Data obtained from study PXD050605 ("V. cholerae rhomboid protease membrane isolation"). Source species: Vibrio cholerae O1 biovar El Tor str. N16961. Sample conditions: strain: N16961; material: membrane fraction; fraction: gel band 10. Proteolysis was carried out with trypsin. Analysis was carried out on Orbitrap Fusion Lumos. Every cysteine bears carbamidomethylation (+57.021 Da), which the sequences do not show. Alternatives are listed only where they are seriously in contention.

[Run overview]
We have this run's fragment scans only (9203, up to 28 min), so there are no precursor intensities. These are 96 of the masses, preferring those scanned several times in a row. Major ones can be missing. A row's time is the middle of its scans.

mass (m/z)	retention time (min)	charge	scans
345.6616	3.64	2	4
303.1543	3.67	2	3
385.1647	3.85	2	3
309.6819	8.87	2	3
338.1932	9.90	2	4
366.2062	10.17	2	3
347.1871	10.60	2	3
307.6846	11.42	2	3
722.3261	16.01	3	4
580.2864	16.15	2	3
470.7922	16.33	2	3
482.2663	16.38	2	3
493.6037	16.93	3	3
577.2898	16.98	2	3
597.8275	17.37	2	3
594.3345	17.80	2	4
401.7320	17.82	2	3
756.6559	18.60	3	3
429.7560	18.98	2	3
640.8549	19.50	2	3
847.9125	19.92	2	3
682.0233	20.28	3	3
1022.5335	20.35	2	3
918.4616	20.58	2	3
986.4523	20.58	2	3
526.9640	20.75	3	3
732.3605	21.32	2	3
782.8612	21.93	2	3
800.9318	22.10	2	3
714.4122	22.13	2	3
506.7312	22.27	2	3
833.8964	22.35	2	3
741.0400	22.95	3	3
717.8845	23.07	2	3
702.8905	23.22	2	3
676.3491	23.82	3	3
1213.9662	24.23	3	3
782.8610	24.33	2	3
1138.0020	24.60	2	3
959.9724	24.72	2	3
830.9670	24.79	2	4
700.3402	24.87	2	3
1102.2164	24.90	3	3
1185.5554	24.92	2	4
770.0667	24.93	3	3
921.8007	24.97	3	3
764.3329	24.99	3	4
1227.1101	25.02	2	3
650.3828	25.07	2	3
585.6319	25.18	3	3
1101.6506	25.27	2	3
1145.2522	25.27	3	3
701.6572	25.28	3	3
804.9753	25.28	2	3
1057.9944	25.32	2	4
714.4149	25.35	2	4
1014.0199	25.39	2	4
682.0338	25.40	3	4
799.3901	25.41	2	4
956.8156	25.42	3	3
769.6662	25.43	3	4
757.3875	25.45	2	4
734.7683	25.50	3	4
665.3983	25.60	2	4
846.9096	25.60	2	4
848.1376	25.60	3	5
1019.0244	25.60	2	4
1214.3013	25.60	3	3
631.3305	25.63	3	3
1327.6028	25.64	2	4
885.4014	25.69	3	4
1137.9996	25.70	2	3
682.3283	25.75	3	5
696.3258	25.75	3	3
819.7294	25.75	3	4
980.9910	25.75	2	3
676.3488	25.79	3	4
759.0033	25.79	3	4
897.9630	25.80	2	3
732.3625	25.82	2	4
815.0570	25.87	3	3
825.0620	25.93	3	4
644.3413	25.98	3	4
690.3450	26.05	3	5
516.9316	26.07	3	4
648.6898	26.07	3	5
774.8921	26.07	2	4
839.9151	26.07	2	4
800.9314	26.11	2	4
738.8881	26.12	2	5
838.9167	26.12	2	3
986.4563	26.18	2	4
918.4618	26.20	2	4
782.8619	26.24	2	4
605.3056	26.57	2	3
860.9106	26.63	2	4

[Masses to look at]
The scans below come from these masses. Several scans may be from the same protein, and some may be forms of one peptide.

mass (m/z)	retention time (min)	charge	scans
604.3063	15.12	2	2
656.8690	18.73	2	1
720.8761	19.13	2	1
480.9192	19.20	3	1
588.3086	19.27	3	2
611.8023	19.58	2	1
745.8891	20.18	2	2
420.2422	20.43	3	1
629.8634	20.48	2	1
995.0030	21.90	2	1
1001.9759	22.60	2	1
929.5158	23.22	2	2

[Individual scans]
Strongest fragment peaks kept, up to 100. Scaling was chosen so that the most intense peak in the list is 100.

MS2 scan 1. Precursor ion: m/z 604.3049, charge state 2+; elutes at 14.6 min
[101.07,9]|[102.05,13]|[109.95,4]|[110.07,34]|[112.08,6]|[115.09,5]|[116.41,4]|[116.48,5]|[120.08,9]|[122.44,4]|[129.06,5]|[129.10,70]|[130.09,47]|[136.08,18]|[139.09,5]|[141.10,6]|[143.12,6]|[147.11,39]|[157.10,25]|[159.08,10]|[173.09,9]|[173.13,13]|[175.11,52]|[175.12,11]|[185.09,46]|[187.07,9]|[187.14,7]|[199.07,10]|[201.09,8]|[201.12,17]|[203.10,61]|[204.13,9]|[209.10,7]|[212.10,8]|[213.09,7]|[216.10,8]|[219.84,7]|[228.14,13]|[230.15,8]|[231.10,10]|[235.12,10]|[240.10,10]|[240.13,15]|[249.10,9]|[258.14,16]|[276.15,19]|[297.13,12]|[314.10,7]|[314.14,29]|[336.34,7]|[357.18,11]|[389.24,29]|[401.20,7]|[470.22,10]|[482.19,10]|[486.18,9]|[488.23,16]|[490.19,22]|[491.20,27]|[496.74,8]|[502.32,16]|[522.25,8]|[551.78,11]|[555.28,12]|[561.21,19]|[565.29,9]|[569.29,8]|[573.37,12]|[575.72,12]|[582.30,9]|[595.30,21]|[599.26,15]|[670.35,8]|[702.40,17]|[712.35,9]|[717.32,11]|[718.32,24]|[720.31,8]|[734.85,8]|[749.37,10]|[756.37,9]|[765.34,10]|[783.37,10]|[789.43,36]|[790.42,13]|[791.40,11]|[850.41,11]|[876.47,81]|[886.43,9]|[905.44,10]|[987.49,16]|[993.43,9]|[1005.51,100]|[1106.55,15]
Candidate sequences:
1. TTESSEALIEK, 99%
Identified fragments:
- 1005.51: y9
- 876.47: y8
- 129.10: y1-H2O
- 203.10: b2
- 175.11: a2
- 130.09: y1-NH3
- 185.09: b2-H2O
- 147.11: y1
- 789.43: y7
- 389.24: y3
- 314.14: b3-H2O
- 595.30: precursor-H2O++
- 276.15: y2
- 702.40: y6
- 987.49: y9-H2O
- 502.32: y4
- 258.14: y2-H2O
- 102.05: imm E
- 573.37: y5
- 231.10: TE internal
- 173.09: EA-CO internal
- 201.09: EA internal
- 213.09: TE-H2O internal

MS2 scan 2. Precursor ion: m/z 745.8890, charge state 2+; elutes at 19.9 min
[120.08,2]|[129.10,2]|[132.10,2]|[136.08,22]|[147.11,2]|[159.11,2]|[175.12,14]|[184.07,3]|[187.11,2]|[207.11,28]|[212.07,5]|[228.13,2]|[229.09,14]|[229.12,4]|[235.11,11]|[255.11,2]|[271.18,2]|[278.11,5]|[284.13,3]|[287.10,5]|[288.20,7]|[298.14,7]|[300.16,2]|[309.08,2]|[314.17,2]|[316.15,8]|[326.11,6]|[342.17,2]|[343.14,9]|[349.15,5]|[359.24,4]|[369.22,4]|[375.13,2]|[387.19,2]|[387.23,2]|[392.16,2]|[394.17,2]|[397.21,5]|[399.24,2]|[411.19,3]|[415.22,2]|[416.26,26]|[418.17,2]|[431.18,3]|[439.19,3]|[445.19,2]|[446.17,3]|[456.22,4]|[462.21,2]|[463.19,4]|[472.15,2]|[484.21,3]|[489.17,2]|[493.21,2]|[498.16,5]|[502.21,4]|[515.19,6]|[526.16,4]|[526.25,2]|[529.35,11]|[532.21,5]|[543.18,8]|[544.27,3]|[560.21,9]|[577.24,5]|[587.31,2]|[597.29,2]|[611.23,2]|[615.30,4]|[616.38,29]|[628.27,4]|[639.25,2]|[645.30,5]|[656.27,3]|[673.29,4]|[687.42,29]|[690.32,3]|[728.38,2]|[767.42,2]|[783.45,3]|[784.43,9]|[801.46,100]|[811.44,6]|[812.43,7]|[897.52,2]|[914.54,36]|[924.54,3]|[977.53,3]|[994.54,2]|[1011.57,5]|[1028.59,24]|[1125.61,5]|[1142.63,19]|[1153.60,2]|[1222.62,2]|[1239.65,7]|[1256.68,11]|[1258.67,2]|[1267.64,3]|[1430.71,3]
Candidate sequences:
1. AYNNNINASIGALR, 99%
Identified fragments:
- 801.46: y8
- 914.54: y9
- 616.38: y6
- 687.42: y7
- 207.11: a2
- 416.26: y4
- 1028.59: y10
- 136.08: imm Y
- 1142.63: y11
- 229.09: NN internal
- 175.12: y1
- 1256.68: y12
- 235.11: b2
- 529.35: y5
- 560.21: b5-NH3
- 343.14: NNN internal
- 784.43: y8-NH3
- 1239.65: y12-NH3
- 288.20: y2
- 278.11: YN internal
- 577.24: b5
- 349.15: b3
- 1011.57: y10-NH3
- 1125.61: y11-NH3
- 673.29: b6-NH3
- 359.24: y3
- 463.19: b4
- 456.22: NNNI internal
- 690.32: b6
- 783.45: y8-H2O
- 446.17: b4-NH3
- 392.16: YNN internal
- 271.18: y2-NH3
- 399.24: y4-NH3
- 897.52: y9-NH3
- 228.13: NI internal

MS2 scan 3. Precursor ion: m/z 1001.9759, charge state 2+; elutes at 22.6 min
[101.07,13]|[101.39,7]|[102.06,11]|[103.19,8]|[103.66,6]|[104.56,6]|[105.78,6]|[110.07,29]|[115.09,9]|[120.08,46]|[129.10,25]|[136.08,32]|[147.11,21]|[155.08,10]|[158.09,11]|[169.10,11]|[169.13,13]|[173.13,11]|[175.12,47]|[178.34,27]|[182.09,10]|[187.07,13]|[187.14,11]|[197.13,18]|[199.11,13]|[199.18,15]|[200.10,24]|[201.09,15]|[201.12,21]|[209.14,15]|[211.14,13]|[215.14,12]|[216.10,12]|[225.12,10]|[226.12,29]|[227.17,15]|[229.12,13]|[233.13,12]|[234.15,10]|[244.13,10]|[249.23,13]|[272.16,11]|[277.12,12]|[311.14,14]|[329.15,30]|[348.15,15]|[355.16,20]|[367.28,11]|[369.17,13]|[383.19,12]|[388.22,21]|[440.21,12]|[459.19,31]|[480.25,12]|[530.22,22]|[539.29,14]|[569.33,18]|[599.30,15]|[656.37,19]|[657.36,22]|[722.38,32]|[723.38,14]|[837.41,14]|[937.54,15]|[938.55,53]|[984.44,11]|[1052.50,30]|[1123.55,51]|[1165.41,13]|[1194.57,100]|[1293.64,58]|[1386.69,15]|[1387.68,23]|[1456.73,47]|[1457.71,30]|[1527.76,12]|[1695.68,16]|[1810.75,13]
Candidate sequences:
1. QAEFAYVAASQDLEAAYR, 99%
Identified fragments:
- 1194.57: y11
- 1293.64: y12
- 1123.55: y10
- 175.12: y1
- 1456.73: y13
- 120.08: imm F
- 136.08: imm Y
- 722.38: y6
- 459.19: b4-NH3
- 329.15: b3
- 1052.50: y9
- 200.10: b2
- 530.22: b5-NH3
- 201.12: DL-CO internal
- 348.15: AEF internal
- 201.09: AE internal
- 311.14: b3-H2O
- 837.41: y7
- 101.07: a1
- 229.12: DL internal
- 1527.76: y14
- 480.25: y4
- 277.12: EF internal
- 216.10: SQ internal
- 102.06: imm E
- 158.09: y1-NH3
- 182.09: b2-H2O

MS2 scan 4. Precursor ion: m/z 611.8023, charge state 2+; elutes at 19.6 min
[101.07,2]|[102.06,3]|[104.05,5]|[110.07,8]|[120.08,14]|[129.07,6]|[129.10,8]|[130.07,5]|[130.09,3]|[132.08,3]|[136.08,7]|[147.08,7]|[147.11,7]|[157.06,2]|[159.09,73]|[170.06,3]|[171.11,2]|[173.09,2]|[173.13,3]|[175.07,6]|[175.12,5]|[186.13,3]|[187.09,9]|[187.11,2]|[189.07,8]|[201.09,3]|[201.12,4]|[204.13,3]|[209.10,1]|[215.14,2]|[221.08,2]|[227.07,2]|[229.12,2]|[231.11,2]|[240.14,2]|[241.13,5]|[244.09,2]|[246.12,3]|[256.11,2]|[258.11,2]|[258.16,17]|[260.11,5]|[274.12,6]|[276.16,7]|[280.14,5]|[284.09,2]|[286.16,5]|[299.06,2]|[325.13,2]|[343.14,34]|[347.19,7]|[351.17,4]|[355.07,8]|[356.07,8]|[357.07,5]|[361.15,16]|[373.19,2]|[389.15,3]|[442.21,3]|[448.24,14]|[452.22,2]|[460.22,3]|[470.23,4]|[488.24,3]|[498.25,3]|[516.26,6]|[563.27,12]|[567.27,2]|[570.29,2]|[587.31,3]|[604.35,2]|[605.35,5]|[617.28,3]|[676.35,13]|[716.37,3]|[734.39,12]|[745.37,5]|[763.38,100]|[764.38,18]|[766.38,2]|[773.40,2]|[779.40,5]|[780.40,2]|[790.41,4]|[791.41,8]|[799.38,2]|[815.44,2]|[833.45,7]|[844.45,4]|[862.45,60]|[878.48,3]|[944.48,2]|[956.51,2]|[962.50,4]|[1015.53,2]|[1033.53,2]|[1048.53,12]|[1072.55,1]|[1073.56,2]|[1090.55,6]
Candidate sequences:
1. SSWVSLDTAEK, 99%
Identified fragments:
- 763.38: y7
- 159.09: imm W
- 862.45: y8
- 343.14: b3-H2O
- 258.16: WV-CO internal
- 361.15: b3
- 448.24: y4
- 676.35: y6
- 563.27: y5
- 1048.53: y9
- 129.10: y1-H2O
- 147.08: a2
- 147.11: y1
- 347.19: y3
- 276.16: y2
- 516.26: y9-NH3++
- 274.12: SW internal
- 175.07: b2
- 745.37: y7-H2O
- 286.16: WV internal
- 201.12: SL internal
- 173.13: SL-CO internal
- 130.09: y1-NH3
- 201.09: AE internal
- 102.06: imm E
- 246.12: SW-CO internal
- 460.22: b4
- 442.21: b4-H2O
- 256.11: SW-H2O internal
- 187.11: VS internal
- 373.19: y7-H2O++
- 173.09: TA internal
- 157.06: b2-H2O
- 229.12: LD internal

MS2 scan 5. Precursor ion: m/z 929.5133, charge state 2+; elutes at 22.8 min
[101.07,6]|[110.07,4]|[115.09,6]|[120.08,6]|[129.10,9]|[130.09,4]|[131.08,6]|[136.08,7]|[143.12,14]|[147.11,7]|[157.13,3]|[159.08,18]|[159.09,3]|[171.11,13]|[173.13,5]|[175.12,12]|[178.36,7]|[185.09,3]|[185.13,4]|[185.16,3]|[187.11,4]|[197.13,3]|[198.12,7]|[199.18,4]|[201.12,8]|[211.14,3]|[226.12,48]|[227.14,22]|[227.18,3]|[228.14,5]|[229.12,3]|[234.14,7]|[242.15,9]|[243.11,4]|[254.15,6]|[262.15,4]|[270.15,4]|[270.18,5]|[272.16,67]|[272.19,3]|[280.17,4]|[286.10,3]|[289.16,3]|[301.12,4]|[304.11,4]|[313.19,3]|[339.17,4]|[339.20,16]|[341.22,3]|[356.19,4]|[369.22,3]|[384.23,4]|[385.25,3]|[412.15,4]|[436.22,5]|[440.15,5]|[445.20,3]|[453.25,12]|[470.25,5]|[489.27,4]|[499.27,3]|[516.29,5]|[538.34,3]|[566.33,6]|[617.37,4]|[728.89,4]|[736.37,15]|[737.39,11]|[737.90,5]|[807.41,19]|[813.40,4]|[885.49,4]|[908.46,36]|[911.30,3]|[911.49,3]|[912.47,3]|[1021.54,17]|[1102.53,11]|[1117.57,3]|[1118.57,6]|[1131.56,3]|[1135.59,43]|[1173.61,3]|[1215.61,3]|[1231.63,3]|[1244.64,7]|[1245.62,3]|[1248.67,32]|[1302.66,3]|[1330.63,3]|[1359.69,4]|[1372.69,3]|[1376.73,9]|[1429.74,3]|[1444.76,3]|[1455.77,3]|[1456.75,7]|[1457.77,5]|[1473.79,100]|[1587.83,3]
Candidate sequences:
1. SALLPQINLTAGYNINR, 99%
Identified fragments:
- 1473.79: y13
- 272.16: b3
- 226.12: PQ internal
- 1135.59: y10
- 908.46: y8
- 1248.67: y11
- 807.41: y7
- 159.08: b2
- 1021.54: y9
- 339.20: LPQ internal
- 736.37: y6
- 175.12: y1
- 453.25: PQIN internal
- 737.39: y13++
- 1376.73: y12
- 242.15: QI internal
- 1456.75: y13-NH3
- 198.12: PQ-CO internal
- 136.08: imm Y
- 1118.57: y10-NH3
- 254.15: b3-H2O
- 101.07: imm Q
- 131.08: a2
- 566.33: PQINL internal
- 228.14: IN internal
- 516.29: y4
- 1359.69: y12-NH3
- 728.89: y13-NH3++
- 199.18: LL-CO internal
- 356.19: QIN internal
- 185.13: AL internal
- 157.13: AL-CO internal
- 499.27: y4-NH3
- 211.14: LP internal
- 1455.77: y13-H2O
- 385.25: b4
- 341.22: INL internal
- 1231.63: y11-NH3
- 289.16: y2
- 227.18: LL internal
- 1117.57: y10-H2O

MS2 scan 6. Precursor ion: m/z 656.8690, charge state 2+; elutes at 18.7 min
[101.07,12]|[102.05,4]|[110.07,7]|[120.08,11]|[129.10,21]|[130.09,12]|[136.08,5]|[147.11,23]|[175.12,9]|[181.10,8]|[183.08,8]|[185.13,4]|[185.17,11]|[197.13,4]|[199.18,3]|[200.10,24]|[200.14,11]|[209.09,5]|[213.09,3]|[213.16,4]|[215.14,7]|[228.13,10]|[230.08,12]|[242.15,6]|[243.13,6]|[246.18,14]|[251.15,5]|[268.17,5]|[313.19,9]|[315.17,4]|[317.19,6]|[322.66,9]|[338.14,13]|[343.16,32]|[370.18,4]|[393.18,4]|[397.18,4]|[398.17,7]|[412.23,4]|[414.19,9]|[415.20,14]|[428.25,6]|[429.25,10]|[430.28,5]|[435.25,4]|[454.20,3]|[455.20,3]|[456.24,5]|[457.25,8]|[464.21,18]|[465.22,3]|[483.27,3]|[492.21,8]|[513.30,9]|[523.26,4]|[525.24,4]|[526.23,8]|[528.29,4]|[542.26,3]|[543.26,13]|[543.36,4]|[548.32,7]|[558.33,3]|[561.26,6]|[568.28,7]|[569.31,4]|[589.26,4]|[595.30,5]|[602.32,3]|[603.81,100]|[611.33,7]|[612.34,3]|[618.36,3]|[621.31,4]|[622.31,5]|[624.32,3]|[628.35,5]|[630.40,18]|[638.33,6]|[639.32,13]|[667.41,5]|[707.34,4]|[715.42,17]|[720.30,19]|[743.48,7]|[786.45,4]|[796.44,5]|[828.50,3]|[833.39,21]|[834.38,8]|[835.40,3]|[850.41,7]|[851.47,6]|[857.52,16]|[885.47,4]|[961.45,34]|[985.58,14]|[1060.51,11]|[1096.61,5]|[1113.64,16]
Candidate sequences:
1. AQQQNLSLLAAR, 99%
Identified fragments:
- 200.10: b2
- 630.40: y6
- 857.52: y8
- 1113.64: y10
- 985.58: y9
- 101.07: imm Q
- 175.12: y1
- 183.08: b2-NH3
- 548.32: y10-H2O++
- 743.48: y7
- 317.19: y3
- 430.28: y4
- 1096.61: y10-NH3
- 543.36: y5
- 612.34: y11-H2O++

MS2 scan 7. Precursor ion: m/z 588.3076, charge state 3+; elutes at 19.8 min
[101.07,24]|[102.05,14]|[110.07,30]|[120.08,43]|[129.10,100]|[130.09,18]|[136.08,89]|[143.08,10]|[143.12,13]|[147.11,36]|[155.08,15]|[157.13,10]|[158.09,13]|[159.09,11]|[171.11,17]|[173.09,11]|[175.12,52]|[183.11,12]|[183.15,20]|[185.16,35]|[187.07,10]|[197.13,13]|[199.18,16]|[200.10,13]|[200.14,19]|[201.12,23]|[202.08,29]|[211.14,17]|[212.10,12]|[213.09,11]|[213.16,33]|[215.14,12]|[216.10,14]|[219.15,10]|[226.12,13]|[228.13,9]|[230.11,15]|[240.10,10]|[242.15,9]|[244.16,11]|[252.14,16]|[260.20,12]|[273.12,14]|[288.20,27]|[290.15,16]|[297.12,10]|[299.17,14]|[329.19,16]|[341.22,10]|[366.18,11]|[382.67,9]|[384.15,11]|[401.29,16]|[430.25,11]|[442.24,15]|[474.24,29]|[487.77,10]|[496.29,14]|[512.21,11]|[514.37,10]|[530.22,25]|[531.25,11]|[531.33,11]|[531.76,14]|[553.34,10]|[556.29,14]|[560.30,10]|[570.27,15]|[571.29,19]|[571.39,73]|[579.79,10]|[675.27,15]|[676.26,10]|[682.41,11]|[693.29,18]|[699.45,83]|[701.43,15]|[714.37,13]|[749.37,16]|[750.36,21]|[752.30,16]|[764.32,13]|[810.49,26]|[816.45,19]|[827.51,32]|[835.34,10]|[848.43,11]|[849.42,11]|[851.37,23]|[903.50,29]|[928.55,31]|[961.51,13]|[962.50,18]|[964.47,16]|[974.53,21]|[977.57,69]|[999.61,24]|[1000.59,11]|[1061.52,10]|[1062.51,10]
Candidate sequences:
1. QADSQYAATQQGLILR, 99%
Identified fragments:
- 136.08: imm Y
- 699.45: y6
- 571.39: y5
- 175.12: y1
- 827.51: y7
- 928.55: y8
- 288.20: y2
- 810.49: y7-NH3
- 530.22: b5
- 999.61: y9
- 101.07: a1
- 693.29: b6
- 401.29: y3
- 675.27: b6-H2O
- 299.17: QGL internal
- 158.09: y1-NH3
- 200.10: b2
- 764.32: b7
- 384.15: b4-H2O
- 512.21: b5-H2O
- 297.12: b3-H2O
- 676.26: b6-NH3
- 514.37: y4

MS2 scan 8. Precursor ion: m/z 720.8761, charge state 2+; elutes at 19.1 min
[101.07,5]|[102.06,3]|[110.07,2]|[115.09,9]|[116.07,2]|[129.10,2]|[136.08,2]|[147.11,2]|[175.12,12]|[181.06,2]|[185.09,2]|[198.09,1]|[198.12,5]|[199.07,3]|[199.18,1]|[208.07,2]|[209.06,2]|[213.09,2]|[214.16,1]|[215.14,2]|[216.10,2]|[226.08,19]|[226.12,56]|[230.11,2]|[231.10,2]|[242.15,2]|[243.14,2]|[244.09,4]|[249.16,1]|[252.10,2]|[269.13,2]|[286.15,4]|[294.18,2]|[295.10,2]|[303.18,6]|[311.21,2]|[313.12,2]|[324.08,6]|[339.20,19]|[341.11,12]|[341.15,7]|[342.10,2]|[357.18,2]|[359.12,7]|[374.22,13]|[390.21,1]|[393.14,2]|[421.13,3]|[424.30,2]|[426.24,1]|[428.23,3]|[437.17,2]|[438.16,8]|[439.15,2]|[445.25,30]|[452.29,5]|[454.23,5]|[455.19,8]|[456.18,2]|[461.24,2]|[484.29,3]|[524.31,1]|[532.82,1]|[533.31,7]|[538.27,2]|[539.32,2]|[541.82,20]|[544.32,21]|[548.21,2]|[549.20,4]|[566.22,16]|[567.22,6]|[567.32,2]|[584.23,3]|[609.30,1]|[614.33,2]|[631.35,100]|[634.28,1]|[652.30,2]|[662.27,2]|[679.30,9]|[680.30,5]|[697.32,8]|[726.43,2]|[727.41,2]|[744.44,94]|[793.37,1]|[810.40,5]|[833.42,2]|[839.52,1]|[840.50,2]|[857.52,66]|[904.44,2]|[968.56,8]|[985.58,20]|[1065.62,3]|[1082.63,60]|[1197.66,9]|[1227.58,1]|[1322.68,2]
Candidate sequences:
1. ENDPQLLSVAAQR, 99%
Identified fragments:
- 631.35: y6
- 744.44: y7
- 857.52: y8
- 1082.63: y10
- 226.12: PQ internal
- 445.25: y4
- 544.32: y5
- 985.58: y9
- 541.82: y10++
- 226.08: b2-H2O
- 339.20: PQL internal
- 566.22: b5-H2O
- 374.22: y3
- 341.11: b3-H2O
- 175.12: y1
- 679.30: b6-H2O
- 1197.66: y11
- 455.19: NDPQ internal
- 438.16: b4-H2O
- 968.56: y9-NH3
- 697.32: b6
- 533.31: y10-NH3++
- 341.15: DPQ internal
- 359.12: b3
- 303.18: y2
- 198.12: PQ-CO internal
- 452.29: PQLL internal
- 810.40: b7
- 680.30: b6-NH3
- 454.23: DPQL internal
- 101.07: imm Q
- 286.15: y2-NH3
- 244.09: b2
- 584.23: b5
- 428.23: y4-NH3
- 102.06: a1
- 484.29: y9-H2O++
- 439.15: b4-NH3
- 726.43: y7-H2O
- 614.33: y6-NH3
- 727.41: y7-NH3
- 185.09: DP-CO internal
- 213.09: DP internal
- 216.10: a2
- 539.32: PQLLS internal
- 242.15: QL internal
- 793.37: b7-NH3
- 532.82: y10-H2O++
- 214.16: QL-CO internal

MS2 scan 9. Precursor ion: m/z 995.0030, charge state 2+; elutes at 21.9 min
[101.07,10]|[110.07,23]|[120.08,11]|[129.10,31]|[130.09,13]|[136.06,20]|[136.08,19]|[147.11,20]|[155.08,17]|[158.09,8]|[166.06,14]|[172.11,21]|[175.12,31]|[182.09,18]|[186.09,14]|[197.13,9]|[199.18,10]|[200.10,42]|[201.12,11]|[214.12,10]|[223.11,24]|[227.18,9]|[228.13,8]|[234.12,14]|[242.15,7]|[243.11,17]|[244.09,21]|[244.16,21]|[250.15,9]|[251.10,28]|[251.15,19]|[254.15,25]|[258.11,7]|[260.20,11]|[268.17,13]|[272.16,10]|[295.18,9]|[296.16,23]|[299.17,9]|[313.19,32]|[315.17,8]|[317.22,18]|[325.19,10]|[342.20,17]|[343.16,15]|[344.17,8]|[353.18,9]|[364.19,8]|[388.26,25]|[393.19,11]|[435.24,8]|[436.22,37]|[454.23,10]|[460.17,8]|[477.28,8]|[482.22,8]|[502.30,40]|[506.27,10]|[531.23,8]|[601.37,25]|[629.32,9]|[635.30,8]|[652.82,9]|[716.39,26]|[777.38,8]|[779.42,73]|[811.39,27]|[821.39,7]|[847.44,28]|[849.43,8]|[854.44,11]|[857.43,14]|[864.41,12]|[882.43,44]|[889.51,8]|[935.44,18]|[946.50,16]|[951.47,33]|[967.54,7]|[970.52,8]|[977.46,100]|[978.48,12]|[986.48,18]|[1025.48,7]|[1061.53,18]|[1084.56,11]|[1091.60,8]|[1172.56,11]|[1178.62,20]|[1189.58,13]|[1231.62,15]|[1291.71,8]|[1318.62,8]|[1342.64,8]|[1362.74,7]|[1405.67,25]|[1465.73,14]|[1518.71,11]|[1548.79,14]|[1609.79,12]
Candidate sequences:
1. QAIGTLSEQDVMDVNAGLK, 99%
Identified fragments:
- 200.10: b2
- 502.30: y5
- 313.19: b3
- 129.10: y1-H2O
- 847.44: y8
- 716.39: y7
- 388.26: y4
- 1405.67: y13
- 254.15: IGT-H2O internal
- 601.37: y6
- 296.16: b3-NH3
- 172.11: a2
- 147.11: y1
- 986.48: precursor-NH3++
- 317.22: y3
- 182.09: b2-H2O
- 1061.53: y10
- 243.11: NAG internal
- 946.50: y9
- 343.16: QDV internal
- 1189.58: y11
- 130.09: y1-NH3
- 260.20: y2
- 1172.56: y11-NH3
- 454.23: b5-NH3
- 101.07: a1
- 272.16: IGT internal
- 353.18: b4-NH3
- 295.18: b3-H2O
- 1318.62: y12
- 460.17: SEQD internal
- 242.15: AIG internal
- 1025.48: b10-H2O

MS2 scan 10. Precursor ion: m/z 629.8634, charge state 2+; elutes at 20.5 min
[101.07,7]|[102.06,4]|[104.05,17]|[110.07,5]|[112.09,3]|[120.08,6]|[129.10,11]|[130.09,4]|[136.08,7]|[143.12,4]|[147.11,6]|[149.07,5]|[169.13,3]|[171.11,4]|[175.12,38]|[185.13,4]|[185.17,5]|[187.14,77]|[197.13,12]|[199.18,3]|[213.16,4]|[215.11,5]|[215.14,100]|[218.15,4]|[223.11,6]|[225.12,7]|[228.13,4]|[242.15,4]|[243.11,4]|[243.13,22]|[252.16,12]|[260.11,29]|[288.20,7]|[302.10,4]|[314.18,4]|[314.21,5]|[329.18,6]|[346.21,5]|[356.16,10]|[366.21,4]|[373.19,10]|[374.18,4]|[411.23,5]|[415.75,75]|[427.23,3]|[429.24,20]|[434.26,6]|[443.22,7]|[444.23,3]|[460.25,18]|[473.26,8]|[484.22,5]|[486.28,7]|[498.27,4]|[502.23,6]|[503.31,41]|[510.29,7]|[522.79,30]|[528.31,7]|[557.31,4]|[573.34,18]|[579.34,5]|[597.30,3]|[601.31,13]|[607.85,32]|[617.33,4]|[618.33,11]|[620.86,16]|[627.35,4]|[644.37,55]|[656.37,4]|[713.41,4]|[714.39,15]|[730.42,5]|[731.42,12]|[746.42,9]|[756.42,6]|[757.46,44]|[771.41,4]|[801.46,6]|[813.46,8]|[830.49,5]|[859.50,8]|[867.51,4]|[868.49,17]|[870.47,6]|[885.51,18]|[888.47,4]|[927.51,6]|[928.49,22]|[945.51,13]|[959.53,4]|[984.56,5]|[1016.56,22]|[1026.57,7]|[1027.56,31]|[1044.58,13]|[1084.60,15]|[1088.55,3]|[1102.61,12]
Candidate sequences:
1. TIVDVLDATRR, 90%
Identified fragments:
- 215.14: b2
- 187.14: a2
- 415.75: y7++
- 503.31: y4
- 175.12: y1
- 1027.56: y9-NH3
- 522.79: y9++
- 429.24: b4
- 620.86: precursor-H2O++
- 1084.60: b10
- 714.39: y6-NH3
- 945.51: y8
- 1044.58: y9
- 601.31: y5-NH3
- 197.13: b2-H2O
- 731.42: y6
- 618.33: y5
- 813.46: y7-NH3
- 473.26: y8++
- 528.31: b5
- 1026.57: y9-H2O
- 510.29: b5-H2O
- 443.22: DVLD internal
- 486.28: y4-NH3
- 756.42: b7
- 927.51: y8-H2O
- 830.49: y7
- 314.21: b3
- 185.17: IV-CO internal
- 411.23: b4-H2O
- 579.34: y10++
- 213.16: IV internal
- 713.41: y6-H2O
- 366.21: y6++
- 112.09: imm R-NH3

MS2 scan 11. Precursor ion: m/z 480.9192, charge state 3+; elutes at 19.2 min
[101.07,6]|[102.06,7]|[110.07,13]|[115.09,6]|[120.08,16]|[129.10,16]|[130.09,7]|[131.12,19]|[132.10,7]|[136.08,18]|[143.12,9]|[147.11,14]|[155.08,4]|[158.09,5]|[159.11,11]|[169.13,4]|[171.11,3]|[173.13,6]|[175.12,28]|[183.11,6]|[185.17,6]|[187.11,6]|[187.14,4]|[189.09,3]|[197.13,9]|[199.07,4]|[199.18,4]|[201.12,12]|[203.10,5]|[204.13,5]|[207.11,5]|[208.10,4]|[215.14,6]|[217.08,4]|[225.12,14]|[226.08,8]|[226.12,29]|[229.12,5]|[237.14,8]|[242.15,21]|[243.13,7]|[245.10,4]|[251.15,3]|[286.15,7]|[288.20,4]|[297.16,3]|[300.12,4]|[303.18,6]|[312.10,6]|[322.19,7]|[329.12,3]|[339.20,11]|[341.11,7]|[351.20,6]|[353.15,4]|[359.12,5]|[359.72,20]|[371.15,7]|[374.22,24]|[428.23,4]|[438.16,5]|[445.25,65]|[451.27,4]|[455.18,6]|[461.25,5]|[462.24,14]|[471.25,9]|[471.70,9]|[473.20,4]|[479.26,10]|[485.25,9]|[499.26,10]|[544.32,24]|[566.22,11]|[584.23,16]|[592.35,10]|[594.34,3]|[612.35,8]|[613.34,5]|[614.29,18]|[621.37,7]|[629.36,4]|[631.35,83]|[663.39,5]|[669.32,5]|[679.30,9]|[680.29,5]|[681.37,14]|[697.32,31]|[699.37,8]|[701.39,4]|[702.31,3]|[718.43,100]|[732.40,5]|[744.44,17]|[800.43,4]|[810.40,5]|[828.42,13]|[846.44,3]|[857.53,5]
The same neutral mass as scan 8, in a different charge state and at about the same time. The peaks in common include that scan's y1, y2, y3, y4, y5, y6, y7 and y8.
Candidate sequences:
1. ENDPQLLSVAAQR, 99%
Identified fragments:
- 631.35: y6
- 445.25: y4
- 697.32: b6
- 175.12: y1
- 544.32: y5
- 374.22: y3
- 744.44: y7
- 584.23: b5
- 566.22: b5-H2O
- 679.30: b6-H2O
- 226.08: b2-H2O
- 102.06: a1
- 341.11: b3-H2O
- 286.15: y2-NH3
- 101.07: imm Q
- 303.18: y2
- 669.32: a6
- 810.40: b7
- 857.53: y8
- 613.34: y6-H2O
- 359.12: b3
- 680.29: b6-NH3
- 438.16: b4-H2O
- 158.09: y1-NH3
- 428.23: y4-NH3
Probable second peptide in the scan: LQPGLYIR (2+, m/z 480.29): b2 242.15, y2 288.20, b3 339.20, y3 451.27, y5 621.37, y6 718.43

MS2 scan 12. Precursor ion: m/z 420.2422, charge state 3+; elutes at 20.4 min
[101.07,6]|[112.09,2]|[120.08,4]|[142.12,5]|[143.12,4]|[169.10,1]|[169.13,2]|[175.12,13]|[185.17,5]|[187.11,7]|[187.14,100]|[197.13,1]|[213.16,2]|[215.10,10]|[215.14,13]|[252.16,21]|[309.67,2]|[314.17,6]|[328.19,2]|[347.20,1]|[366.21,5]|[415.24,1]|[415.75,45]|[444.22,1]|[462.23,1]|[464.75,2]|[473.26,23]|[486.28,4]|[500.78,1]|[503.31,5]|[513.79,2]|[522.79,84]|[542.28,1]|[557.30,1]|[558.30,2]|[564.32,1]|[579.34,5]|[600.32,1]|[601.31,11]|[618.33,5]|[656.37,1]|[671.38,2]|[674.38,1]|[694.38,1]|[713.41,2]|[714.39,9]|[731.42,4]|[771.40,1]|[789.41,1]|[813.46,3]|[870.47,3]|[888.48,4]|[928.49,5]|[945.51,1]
Same neutral mass as scan 10, at another charge and at about the same time. Shared peaks include that scan's y5, y6, y6++, y7++, y8, y8++, y9++ and y10++.
Candidate sequences:
1. TIVDVLDATRR, 99%
Identified fragments:
- 187.14: a2
- 522.79: y9++
- 415.75: y7++
- 473.26: y8++
- 252.16: y4++
- 175.12: y1
- 215.14: b2
- 601.31: y5-NH3
- 215.10: VD internal
- 714.39: y6-NH3
- 187.11: VD-CO internal
- 314.17: VDV internal
- 503.31: y4
- 579.34: y10++
- 366.21: y6++
- 185.17: IV-CO internal
- 618.33: y5
- 486.28: y4-NH3
- 731.42: y6
- 813.46: y7-NH3
- 328.19: IVD internal
- 309.67: y5++
- 112.09: imm R-NH3
- 213.16: IV internal
- 464.75: y8-NH3++
- 513.79: y9-H2O++
- 713.41: y6-H2O
- 415.24: y3-NH3
- 600.32: y5-H2O
- 945.51: y8
- 197.13: b2-H2O
- 444.22: DATR internal

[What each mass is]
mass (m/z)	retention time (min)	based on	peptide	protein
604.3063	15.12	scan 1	TTESSEALIEK	tolC
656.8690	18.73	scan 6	AQQQNLSLLAAR	tolC
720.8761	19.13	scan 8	ENDPQLLSVAAQR	tolC
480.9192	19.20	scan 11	ENDPQLLSVAAQR	tolC
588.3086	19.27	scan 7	QADSQYAATQQGLILR	tolC
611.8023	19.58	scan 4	SSWVSLDTAEK	tolC
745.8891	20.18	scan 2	AYNNNINASIGALR	tolC
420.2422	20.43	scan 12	TIVDVLDATRR	tolC
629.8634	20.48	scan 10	TIVDVLDATRR	tolC
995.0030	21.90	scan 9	QAIGTLSEQDVMDVNAGLK	tolC
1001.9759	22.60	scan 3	QAEFAYVAASQDLEAAYR	tolC
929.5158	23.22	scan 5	SALLPQINLTAGYNINR	tolC

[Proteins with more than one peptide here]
- Scans 1, 2, 3, 4, 5, 6, 7, 8, 9, 10, 11 and 12: 10 peptides of Outer membrane protein TolC (tolC, Q9K2Y1). These scans cover residues 34-46, 58-74, 99-109, 113-128, 226-248, 318-335, 343-356, 382-392 and 416-434 of its 438 residues.